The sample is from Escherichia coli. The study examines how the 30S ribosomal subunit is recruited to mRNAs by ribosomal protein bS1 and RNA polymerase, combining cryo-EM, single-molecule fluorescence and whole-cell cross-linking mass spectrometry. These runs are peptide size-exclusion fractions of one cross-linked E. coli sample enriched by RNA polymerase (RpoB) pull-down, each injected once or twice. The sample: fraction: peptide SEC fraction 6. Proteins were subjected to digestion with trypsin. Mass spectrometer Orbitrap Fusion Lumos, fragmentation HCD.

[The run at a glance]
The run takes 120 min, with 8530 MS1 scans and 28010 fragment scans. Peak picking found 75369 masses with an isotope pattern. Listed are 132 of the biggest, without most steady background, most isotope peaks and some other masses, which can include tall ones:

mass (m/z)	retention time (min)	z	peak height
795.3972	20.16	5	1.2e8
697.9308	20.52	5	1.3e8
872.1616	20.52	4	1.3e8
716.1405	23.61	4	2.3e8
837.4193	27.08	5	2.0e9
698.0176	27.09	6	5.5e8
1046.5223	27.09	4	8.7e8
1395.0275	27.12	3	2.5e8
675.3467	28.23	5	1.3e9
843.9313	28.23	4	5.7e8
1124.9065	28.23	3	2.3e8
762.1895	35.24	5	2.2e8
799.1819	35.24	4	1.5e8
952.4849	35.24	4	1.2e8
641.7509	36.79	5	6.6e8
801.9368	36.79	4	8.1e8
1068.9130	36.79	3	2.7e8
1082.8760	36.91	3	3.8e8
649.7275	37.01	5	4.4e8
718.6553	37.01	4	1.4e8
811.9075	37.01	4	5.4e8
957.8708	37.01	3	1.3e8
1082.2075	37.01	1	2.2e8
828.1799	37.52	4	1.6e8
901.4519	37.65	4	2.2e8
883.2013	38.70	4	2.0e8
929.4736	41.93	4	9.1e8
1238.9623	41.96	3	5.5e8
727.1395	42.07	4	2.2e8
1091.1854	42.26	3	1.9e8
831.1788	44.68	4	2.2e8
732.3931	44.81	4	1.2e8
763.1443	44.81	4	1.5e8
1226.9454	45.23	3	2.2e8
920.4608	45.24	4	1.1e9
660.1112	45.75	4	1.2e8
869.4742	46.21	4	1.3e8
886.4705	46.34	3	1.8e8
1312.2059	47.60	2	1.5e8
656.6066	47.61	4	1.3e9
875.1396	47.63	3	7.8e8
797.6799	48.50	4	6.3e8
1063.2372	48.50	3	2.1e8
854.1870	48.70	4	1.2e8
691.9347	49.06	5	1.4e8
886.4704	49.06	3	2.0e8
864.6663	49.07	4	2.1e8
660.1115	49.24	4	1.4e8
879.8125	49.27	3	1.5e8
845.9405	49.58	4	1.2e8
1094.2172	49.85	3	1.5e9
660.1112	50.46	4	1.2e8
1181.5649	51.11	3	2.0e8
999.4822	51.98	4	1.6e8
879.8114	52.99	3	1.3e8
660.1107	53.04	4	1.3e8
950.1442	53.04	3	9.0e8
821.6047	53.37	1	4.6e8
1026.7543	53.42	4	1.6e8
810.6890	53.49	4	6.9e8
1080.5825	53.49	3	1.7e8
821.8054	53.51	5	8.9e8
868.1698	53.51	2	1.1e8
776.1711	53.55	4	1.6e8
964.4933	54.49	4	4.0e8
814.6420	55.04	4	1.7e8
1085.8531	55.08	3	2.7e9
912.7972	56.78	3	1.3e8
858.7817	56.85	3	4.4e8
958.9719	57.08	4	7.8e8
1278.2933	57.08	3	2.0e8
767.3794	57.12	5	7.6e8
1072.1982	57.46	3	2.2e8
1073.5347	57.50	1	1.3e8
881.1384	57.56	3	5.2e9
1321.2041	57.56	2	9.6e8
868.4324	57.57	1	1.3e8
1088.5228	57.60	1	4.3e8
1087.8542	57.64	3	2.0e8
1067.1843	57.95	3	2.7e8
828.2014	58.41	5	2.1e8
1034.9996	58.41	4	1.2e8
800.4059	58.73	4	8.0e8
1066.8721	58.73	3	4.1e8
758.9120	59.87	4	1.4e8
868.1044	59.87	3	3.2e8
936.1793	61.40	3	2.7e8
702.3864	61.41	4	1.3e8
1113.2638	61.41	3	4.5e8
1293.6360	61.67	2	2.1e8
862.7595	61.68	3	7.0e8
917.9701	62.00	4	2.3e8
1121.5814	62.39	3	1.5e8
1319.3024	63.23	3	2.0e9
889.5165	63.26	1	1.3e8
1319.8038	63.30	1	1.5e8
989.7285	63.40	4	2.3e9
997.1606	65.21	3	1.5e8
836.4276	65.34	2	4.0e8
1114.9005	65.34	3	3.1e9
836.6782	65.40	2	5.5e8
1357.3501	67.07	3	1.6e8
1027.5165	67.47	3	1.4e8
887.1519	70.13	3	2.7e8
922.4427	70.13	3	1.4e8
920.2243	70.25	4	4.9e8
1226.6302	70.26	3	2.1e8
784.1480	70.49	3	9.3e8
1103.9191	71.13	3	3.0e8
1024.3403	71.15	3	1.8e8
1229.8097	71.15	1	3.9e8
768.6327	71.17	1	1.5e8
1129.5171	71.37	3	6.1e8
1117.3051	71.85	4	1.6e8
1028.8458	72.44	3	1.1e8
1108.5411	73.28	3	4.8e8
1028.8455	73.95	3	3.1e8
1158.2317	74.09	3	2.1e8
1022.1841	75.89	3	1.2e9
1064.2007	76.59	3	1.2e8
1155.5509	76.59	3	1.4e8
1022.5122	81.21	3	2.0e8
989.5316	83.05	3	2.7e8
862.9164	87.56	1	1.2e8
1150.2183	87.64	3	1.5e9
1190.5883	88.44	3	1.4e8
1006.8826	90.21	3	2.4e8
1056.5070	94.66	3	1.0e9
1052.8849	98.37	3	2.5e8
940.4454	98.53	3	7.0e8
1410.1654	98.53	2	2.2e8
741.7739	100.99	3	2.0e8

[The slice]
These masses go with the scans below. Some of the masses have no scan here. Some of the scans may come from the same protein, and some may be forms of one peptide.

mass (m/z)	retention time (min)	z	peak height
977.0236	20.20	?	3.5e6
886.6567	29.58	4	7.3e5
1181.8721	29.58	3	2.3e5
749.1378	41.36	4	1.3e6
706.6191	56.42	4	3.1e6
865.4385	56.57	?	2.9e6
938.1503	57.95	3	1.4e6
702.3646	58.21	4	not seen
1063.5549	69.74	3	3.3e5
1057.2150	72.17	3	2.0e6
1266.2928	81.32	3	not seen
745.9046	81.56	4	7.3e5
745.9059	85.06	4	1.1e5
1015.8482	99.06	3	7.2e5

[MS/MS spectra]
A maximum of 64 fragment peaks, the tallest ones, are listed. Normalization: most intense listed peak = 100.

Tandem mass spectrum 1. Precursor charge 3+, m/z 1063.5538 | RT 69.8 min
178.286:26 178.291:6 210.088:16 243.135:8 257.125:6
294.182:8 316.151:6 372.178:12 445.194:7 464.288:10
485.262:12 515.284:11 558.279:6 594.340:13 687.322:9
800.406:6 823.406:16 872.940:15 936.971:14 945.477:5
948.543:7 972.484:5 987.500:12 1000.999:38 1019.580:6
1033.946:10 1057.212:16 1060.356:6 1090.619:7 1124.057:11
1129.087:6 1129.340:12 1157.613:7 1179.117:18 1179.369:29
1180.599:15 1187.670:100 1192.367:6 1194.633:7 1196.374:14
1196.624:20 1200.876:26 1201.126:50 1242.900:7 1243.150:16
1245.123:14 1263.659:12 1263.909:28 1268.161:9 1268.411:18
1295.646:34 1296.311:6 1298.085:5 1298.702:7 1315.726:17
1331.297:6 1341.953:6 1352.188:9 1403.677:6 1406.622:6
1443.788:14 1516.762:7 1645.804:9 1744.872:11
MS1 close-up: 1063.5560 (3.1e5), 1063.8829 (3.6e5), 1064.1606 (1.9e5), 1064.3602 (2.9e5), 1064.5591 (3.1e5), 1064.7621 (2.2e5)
Peak identities: 1403.677 b13; 1516.762 b14; 1645.804 b15
Leading candidate: QGIELIQGYDASQLEPQPDLVIIGNAM[Oxidation]TR as its M+3 isotope
Chance of being right: 40%
Alternatives: DSLM[Oxidation]LQLYPDAELRESHTIDVLMGRLR as its M+1 isotope (confidence 5%); something else (confidence 55%)
More than one sequence is compatible with the scan.
Source protein: UDP-N-acetylmuramate--L-alanyl-gamma-D-glutamyl-meso-2,6-diaminoheptandioate ligase (mpl, P37773), if the peptide is right

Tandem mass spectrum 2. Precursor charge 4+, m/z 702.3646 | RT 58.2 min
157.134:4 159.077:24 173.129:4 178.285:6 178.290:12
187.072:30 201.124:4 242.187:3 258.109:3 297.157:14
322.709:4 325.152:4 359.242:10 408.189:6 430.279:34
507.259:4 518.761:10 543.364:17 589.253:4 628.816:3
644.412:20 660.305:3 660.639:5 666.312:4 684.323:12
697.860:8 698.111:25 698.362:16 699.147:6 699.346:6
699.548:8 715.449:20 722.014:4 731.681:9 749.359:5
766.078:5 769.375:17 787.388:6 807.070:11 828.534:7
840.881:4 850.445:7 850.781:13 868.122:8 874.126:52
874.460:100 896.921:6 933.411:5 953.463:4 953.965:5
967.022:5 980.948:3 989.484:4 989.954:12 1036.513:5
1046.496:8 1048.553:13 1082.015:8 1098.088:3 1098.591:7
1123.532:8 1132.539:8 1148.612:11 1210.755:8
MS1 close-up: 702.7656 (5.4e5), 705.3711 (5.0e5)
Peak identities: 159.077 a2; 173.129 internal VT-28; 187.072 b2; 201.124 internal VT; 258.109 b3; 322.709 y6^2; 325.152 internal AN[Ammonia-loss]GV; 359.242 y3; 430.279 y4; 543.364 y5; 644.412 y6; 660.305 b19^3; 660.639 b19^3 isotope; 697.860 parent-18^4; 698.111 parent-17^4; 698.362 parent-17^4 isotope; 715.449 y7; 766.078 y21^3; 828.534 y8; 850.445 y24^3; 850.781 y24^3 isotope; 874.126 y25^3; 874.460 y25^3 isotope; 933.411 b18^2; 967.022 y18^2; 980.948 b19-18^2; 989.954 b19^2; 1046.496 b20^2; 1048.553 y19^2; 1082.015 b21^2; 1098.088 y20^2; 1098.591 y20^2 isotope; 1123.532 b22-18^2; 1132.539 b22^2; 1148.612 y21^2; 1210.755 y12
Leading candidate: GEAN[Ammonia-loss]GVTVYDDFAHHPTAILATLAALR
Chance of being right: 70%
Alternatives: something else (confidence 30%)
Source protein: UDP-N-acetylmuramate--L-alanyl-gamma-D-glutamyl-meso-2,6-diaminoheptandioate ligase (mpl, P37773), if the peptide is right

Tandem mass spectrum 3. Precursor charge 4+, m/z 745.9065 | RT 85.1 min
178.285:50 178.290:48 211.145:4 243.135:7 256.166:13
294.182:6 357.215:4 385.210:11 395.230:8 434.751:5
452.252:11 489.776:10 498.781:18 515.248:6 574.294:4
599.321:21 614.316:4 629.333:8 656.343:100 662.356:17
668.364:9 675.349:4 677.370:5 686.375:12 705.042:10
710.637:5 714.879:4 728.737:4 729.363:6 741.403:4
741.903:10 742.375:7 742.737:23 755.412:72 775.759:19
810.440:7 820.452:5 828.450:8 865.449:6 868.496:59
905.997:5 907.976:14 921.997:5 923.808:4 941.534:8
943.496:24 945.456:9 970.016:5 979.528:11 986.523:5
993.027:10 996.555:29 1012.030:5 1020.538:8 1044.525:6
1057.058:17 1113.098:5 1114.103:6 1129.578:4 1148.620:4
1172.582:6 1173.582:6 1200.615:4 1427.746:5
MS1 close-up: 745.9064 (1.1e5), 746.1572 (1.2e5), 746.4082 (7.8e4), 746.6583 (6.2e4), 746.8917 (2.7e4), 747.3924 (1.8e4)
Peak identities: 243.135 internal LE; 256.166 b3; 294.182 y2; 357.215 a4; 385.210 b4; 395.230 y3; 434.751 y8^2; 452.252 y4; 489.776 y9-18^2; 498.781 y9^2; 599.321 y5; 656.343 y6; 668.364 b7-18; 686.375 b7; 741.403 parent-18^4; 741.903 b15-17^2; 755.412 y7; 810.440 b9-18; 828.450 b9; 868.496 y8; 907.976 b18^2; 941.534 b10; 943.496 b19^2; 970.016 y18^2; 979.528 y9-17; 993.027 b20^2; 996.555 y9; 1012.030 y19-17^2; 1020.538 y19^2; 1057.058 b21^2
Leading candidate: AALESTLAAITESLKE[Methyl]GDAVQLVGFGTFK
Chance of being right: 35%
Alternatives: AALESTLAAITE[Methyl]SLKEGDAVQLVGFGTFK (confidence 30%); AALESTLAAITESLKEGD[Methyl]AVQLVGFGTFK (confidence 15%); AALESTLAAITESLK[Methyl]EGDAVQLVGFGTFK (confidence 5%); something else (confidence 15%)
The doubt is over which residue is modified.
Source protein: DNA-binding protein HU-alpha (hupA, P0ACF2)

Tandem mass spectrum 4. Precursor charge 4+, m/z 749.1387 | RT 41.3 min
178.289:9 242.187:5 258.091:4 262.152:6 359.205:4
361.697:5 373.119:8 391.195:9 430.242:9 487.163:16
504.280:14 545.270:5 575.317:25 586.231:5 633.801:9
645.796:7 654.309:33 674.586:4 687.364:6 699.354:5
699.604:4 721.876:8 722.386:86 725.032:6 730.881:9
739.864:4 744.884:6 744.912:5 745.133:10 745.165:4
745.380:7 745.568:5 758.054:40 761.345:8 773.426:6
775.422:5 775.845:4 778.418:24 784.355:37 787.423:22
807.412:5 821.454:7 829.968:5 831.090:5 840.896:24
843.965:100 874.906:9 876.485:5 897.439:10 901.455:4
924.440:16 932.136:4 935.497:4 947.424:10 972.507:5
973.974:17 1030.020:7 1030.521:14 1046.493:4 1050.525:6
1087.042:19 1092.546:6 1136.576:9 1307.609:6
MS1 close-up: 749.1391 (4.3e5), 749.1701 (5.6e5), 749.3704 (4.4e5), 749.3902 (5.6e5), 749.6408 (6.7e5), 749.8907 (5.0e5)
Peak identities: 258.091 internal PC[Carbamidomethyl]; 262.152 y2; 361.697 y6^2; 373.119 internal PC[Carbamidomethyl]D; 391.195 y3; 487.163 internal PC[Carbamidomethyl]DN; 504.280 y4; 575.317 y5; 586.231 internal PC[Carbamidomethyl]DNV; 645.796 y11-17^2; 654.309 y11^2; 687.364 b13^2; 721.876 b14-18^2; 722.386 y6; 725.032 b20^3; 730.881 b14^2; 744.884 parent-17^4; 745.133 parent-17^4 isotope; 745.380 parent-17^4 2nd isotope; 758.054 b21^3; 778.418 b15-18^2; 787.423 b15^2; 821.454 y7; 843.965 b16^2; 935.497 y8; 972.507 b18^2; 1030.020 b19^2; 1030.521 b19^2 isotope; 1050.525 y9; 1087.042 b20^2; 1092.546 b10; 1136.576 b21^2; 1307.609 y11
Leading candidate: VGVEAVREDHPLASLLPC[Carbamidomethyl]DNVFAIESR
Chance of being right: 99%
Alternatives: -
Source protein: Bifunctional aspartokinase/homoserine dehydrogenase 2 (metL, P00562)
Probably mixed in: QRLEHLC[Carbamidomethyl]EAEWDLLVVDEAHHLVWSEDAPSR (5+), giving 359.205 y3; 430.242 y4; 545.270 y5; 761.345 y7; 947.424 y8; 1046.493 y9

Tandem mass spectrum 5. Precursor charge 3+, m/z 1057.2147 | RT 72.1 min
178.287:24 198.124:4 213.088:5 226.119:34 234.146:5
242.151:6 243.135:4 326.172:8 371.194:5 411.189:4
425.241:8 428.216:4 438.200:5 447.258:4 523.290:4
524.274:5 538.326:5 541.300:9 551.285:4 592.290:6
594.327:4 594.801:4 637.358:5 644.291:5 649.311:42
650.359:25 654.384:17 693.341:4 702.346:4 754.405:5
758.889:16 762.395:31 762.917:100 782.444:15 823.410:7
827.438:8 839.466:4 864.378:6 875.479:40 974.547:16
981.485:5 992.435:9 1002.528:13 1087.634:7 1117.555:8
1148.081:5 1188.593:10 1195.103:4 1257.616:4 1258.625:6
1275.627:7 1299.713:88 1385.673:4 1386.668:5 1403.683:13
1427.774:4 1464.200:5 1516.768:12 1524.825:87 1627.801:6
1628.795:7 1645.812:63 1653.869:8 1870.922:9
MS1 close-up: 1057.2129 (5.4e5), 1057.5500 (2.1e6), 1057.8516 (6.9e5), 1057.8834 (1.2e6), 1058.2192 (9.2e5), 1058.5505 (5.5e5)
Peak identities: 198.124 internal PQ-28; 213.088 internal PD; 226.119 internal PQ; 242.151 internal IQ; 243.135 internal IE; 326.172 internal PDL; 371.194 internal QLE; 411.189 b4-17; 425.241 internal PDLV; 428.216 b4; 438.200 internal PQPD; 523.290 b5-18; 524.274 b5-17; 538.326 internal PDLVI; 541.300 b5; 551.285 internal PQPDL; 592.290 y5; 637.358 b6-17; 649.311 y6; 650.359 y12^2; 654.384 b6; 754.405 y14-17^2; 762.395 y7; 762.917 y14^2; 782.444 b7; 827.438 y15^2; 839.466 b8; 875.479 y8; 974.547 y9; 1002.528 b9; 1087.634 y10; 1117.555 b10; 1188.593 b11; 1257.616 b12-18; 1258.625 y23^2; 1275.627 b12; 1299.713 y12; 1385.673 b13-18; 1386.668 b13-17; 1403.683 b13; 1427.774 y13; 1516.768 b14; 1524.825 y14; 1627.801 b15-18; 1628.795 b15-17; 1645.812 b15; 1653.869 y15; 1870.922 b17
Leading candidate: QGIELIQGYDASQLEPQPDLVIIGNAMTR
Chance of being right: 99%
Alternatives: -
Source protein: UDP-N-acetylmuramate--L-alanyl-gamma-D-glutamyl-meso-2,6-diaminoheptandioate ligase (mpl, P37773)

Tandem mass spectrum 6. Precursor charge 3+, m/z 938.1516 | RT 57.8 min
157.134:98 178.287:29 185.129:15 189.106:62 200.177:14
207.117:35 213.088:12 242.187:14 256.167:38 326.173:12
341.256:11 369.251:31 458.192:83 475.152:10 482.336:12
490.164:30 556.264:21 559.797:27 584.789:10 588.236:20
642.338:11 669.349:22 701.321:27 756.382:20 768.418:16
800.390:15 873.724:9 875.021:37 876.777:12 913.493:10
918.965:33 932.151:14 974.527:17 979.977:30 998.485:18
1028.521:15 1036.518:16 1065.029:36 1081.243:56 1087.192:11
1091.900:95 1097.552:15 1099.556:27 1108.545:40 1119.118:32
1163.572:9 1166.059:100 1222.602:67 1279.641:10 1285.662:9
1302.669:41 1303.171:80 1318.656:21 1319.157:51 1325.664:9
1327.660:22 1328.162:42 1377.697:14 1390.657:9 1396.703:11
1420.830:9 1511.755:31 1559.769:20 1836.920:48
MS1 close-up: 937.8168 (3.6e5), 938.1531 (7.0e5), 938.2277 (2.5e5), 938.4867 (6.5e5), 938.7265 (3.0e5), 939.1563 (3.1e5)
Peak identities: 157.134 a2; 185.129 b2; 256.167 b3; 341.256 a4; 369.251 b4; 482.336 b5; 876.777 y25^3; 932.151 parent-18^3; 979.977 y18^2; 998.485 y9; 1036.518 y19^2; 1065.029 y20^2; 1097.552 y10; 1108.545 y21^2; 1166.059 y22^2; 1222.602 y23^2; 1325.664 y12; 1396.703 y13; 1559.769 y14
Leading candidate: LAALLDSGINDAVYAEVVGHGEVWSAR
Chance of being right: 99%
Alternatives: -
Source protein: Bifunctional aspartokinase/homoserine dehydrogenase 2 (metL, P00562)

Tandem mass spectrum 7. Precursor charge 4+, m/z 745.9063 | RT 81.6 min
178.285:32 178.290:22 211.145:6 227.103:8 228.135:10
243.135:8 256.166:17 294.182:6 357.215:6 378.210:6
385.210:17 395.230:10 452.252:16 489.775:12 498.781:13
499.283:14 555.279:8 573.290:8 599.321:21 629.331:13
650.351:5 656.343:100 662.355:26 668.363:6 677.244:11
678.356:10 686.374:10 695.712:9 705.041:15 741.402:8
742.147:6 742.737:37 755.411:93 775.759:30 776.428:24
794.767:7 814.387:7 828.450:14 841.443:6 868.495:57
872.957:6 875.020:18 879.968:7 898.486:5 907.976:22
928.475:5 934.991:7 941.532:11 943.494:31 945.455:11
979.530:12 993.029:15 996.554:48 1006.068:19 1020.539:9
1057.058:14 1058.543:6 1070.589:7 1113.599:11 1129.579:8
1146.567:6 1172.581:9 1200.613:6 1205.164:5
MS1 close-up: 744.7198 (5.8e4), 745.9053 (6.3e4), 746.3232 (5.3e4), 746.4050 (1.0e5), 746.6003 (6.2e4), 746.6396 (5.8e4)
Peak identities: 228.135 internal VQ; 243.135 internal LE; 256.166 b3; 294.182 y2; 357.215 a4; 378.210 y7^2; 385.210 b4; 395.230 y3; 452.252 y4; 489.775 y9-18^2; 498.781 y9^2; 499.283 y9^2 isotope; 555.279 b6-18; 573.290 b6; 599.321 y5; 656.343 y6; 668.363 b7-18; 686.374 b7; 741.402 parent-18^4; 755.411 y7; 828.450 b9; 868.495 y8; 898.486 y17^2; 907.976 b18^2; 941.532 b10; 943.494 b19^2; 979.530 y9-17; 993.029 b20^2; 996.554 y9; 1020.539 y19^2; 1057.058 b21^2; 1113.599 b22^2
Leading candidate: AALESTLAAITE[Methyl]SLKEGDAVQLVGFGTFK
Chance of being right: 75%
Alternatives: AALESTLAAITESLKE[Methyl]GDAVQLVGFGTFK (confidence 5%); something else (confidence 20%)
The doubt is over which residue is modified.
Source protein: DNA-binding protein HU-alpha (hupA, P0ACF2)

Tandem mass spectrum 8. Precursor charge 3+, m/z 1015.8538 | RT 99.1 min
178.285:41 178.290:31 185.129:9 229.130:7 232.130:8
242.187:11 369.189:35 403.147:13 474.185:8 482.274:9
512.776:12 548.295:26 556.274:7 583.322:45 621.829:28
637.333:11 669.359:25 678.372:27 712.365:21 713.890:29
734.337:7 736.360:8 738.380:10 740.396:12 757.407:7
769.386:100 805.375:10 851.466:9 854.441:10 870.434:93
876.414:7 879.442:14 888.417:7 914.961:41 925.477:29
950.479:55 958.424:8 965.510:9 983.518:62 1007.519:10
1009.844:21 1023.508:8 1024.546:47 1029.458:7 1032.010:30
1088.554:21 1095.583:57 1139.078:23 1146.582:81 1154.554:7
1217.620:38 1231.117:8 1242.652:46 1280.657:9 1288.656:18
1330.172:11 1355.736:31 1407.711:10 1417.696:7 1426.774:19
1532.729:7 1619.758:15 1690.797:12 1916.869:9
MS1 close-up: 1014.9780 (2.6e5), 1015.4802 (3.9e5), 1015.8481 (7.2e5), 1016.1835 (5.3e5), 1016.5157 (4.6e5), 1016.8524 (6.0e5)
Peak identities: 185.129 internal IA; 232.130 y2; 369.189 y3; 403.147 internal ASDE; 482.274 y4; 556.274 b6; 583.322 y5; 669.359 b7; 712.365 y6; 740.396 b8; 769.386 y7; 854.441 b9; 870.434 y8; 925.477 b10; 965.510 y9-18; 983.518 y9; 1007.519 b11-17; 1009.844 parent-18^3; 1024.546 b11; 1095.583 b12; 1146.582 y10; 1217.620 y11; 1242.652 b13; 1288.656 y12; 1355.736 b14; 1407.711 b28^2; 1417.696 y13; 1426.774 b15; 1532.729 y14; 1619.758 y15; 1690.797 y16
Leading candidate: LGGAQEIANAVAFLASDEAAYITGETLHVN
Chance of being right: 90%
Alternatives: -
Source protein: 3-oxoacyl-[acyl-carrier-protein] reductase FabG (fabG, P0AEK2)

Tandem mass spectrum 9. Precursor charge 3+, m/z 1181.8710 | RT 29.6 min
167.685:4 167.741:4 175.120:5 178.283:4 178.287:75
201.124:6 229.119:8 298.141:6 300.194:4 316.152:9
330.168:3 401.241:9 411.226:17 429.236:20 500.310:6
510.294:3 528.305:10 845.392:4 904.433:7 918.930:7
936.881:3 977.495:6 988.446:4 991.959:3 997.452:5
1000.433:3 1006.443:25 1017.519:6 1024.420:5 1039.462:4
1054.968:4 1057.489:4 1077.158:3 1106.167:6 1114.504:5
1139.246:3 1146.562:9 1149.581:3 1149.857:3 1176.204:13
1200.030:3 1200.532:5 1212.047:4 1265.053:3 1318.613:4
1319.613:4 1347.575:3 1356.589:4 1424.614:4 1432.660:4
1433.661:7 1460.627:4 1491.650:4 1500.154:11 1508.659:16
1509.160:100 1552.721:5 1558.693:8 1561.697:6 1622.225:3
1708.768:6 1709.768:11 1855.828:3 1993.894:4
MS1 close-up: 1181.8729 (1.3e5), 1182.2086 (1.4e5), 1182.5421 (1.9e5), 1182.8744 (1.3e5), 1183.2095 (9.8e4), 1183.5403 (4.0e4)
Peak identities: 175.120 y1; 201.124 a2; 229.119 b2; 298.141 b3-18; 300.194 internal SLV; 316.152 b3; 330.168 internal ESL; 401.241 a4; 411.226 b4-18; 429.236 b4; 500.310 a5; 510.294 b5-18; 528.305 b5; 904.433 y7; 988.446 y16-17^2; 991.959 b18^2; 1017.519 y8; 1146.562 y9; 1176.204 parent-17^3; 1318.613 y11; 1319.613 y11 isotope; 1347.575 y23-17^2; 1424.614 y24^2; 1432.660 y12; 1500.154 y26-17^2; 1508.659 y26^2; 1561.697 y13; 1708.768 y14; 1709.768 y14 isotope; 1855.828 y15
Leading candidate: VESLVPAHC[Carbamidomethyl]EGGSIDHFFENGDELNEQMVQR
Chance of being right: 90%
Alternatives: -
Source protein: Bifunctional aspartokinase/homoserine dehydrogenase 2 (metL, P00562)

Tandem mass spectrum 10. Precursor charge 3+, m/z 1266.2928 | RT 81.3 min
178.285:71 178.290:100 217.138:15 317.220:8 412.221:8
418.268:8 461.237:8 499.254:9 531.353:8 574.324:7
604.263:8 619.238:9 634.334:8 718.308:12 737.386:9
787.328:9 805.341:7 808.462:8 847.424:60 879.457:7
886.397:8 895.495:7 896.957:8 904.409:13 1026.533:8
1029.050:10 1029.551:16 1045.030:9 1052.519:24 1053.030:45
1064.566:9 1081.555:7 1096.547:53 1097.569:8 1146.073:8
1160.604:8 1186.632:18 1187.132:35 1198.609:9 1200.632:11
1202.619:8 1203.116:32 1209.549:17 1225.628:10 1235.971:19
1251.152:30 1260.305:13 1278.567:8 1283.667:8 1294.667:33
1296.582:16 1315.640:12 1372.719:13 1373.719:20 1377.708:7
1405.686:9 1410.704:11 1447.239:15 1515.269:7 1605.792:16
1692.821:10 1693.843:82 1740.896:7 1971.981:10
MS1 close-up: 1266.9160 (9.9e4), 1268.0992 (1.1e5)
Peak identities: 412.221 internal PSQV; 461.237 y4; 574.324 y5; 604.263 internal PDEYV; 619.238 b5; 718.308 b6; 737.386 y6; 787.328 b7-18; 805.341 b7; 847.424 y15^2; 879.457 y8; 886.397 b8-18; 896.957 y16^2; 904.409 b8; 1026.533 y9; 1053.030 y19^2; 1096.547 y20^2; 1097.569 y10; 1146.073 y21^2; 1202.619 y22^2; 1209.549 b11; 1225.628 y11; 1251.152 y23^2; 1278.567 b12-18; 1294.667 y24^2; 1296.582 b12; 1410.704 y13; 1447.239 y27^2; 1605.792 b15; 1692.821 b16; 1693.843 y15
Leading candidate: NPDEYVSVSAFSPIVSPSQVPWGQQAFAAYLAENK
Chance of being right: 99%
Alternatives: -
Source protein: S-formylglutathione hydrolase FrmB (frmB, P51025)

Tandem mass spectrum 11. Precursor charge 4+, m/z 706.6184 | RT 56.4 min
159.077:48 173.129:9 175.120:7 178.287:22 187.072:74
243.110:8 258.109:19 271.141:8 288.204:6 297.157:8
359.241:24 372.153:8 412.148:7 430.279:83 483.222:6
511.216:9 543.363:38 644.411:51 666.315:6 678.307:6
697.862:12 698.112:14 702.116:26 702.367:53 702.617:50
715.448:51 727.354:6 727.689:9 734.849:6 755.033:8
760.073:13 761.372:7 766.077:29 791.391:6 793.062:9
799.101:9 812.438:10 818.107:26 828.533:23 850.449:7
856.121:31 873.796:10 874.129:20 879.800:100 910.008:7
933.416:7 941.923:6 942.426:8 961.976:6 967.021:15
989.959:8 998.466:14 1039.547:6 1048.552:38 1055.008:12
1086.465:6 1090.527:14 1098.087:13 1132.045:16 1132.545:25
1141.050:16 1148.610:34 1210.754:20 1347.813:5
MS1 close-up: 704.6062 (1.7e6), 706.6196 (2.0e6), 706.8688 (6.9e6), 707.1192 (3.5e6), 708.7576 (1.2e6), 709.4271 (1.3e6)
Peak identities: 159.077 a2; 175.120 y1; 187.072 b2; 243.110 internal ANG; 258.109 b3; 271.141 internal NGV; 288.204 y2; 359.241 y3; 372.153 b4; 412.148 b5-17; 430.279 y4; 511.216 b6-17; 543.363 y5; 644.411 y6; 702.116 parent-18^4; 702.367 parent-17^4; 702.617 parent-17^4 isotope; 715.448 y7; 727.354 b21^3; 727.689 b21^3 isotope; 766.077 y21^3; 799.101 y22^3; 818.107 y23^3; 828.533 y8; 856.121 y24^3; 879.800 y25^3; 933.416 b18-17^2; 941.923 b18^2; 942.426 b18^2 isotope; 967.021 y18^2; 989.959 b19-17^2; 998.466 b19^2; 1039.547 y19-18^2; 1048.552 y19^2; 1055.008 b20^2; 1090.527 b21^2; 1098.087 y20^2; 1132.045 b22-18^2; 1132.545 b22-17^2; 1141.050 b22^2; 1148.610 y21^2; 1210.754 y12; 1347.813 y13
Leading candidate: GEANGVTVYDDFAHHPTAILATLAALR
Chance of being right: 99%
Alternatives: -
Source protein: UDP-N-acetylmuramate--L-alanyl-gamma-D-glutamyl-meso-2,6-diaminoheptandioate ligase (mpl, P37773)

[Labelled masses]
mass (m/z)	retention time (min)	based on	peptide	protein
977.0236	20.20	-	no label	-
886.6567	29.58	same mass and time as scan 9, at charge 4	VESLVPAHC[Carbamidomethyl]EGGSIDHFFENGDELNEQMVQR	metL
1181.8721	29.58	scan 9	VESLVPAHC[Carbamidomethyl]EGGSIDHFFENGDELNEQMVQR	metL
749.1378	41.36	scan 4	VGVEAVREDHPLASLLPC[Carbamidomethyl]DNVFAIESR	metL
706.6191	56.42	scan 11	GEANGVTVYDDFAHHPTAILATLAALR	mpl
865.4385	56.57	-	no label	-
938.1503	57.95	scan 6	LAALLDSGINDAVYAEVVGHGEVWSAR	metL
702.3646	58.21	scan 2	GEAN[Ammonia-loss]GVTVYDDFAHHPTAILATLAALR (uncertain)	mpl, if the peptide is right
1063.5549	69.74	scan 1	QGIELIQGYDASQLEPQPDLVIIGNAM[Oxidation]TR as its M+3 isotope (only a guess)	mpl, if the peptide is right
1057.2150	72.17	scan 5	QGIELIQGYDASQLEPQPDLVIIGNAMTR	mpl
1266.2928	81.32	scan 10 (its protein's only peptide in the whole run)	NPDEYVSVSAFSPIVSPSQVPWGQQAFAAYLAENK	frmB (rests on one peptide)
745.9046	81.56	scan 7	AALESTLAAITE[Methyl]SLKEGDAVQLVGFGTFK (site uncertain)	hupA
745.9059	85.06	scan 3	AALESTLAAITESLKE[Methyl]GDAVQLVGFGTFK (site uncertain)	hupA
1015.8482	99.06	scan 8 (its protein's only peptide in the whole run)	LGGAQEIANAVAFLASDEAAYITGETLHVN	fabG (rests on one peptide)

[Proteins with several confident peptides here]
- Scans 4, 6 and 9: 3 peptides of Bifunctional aspartokinase/homoserine dehydrogenase 2 (metL, P00562). These scans cover residues 109-135, 695-725 and 750-776 of its 810 residues.
- Scans 5 and 11: 2 peptides of UDP-N-acetylmuramate--L-alanyl-gamma-D-glutamyl-meso-2,6-diaminoheptandioate ligase (mpl, P37773). These scans cover residues 45-73 and 319-345 of its 457 residues. Scans 1 and 2 may belong here too.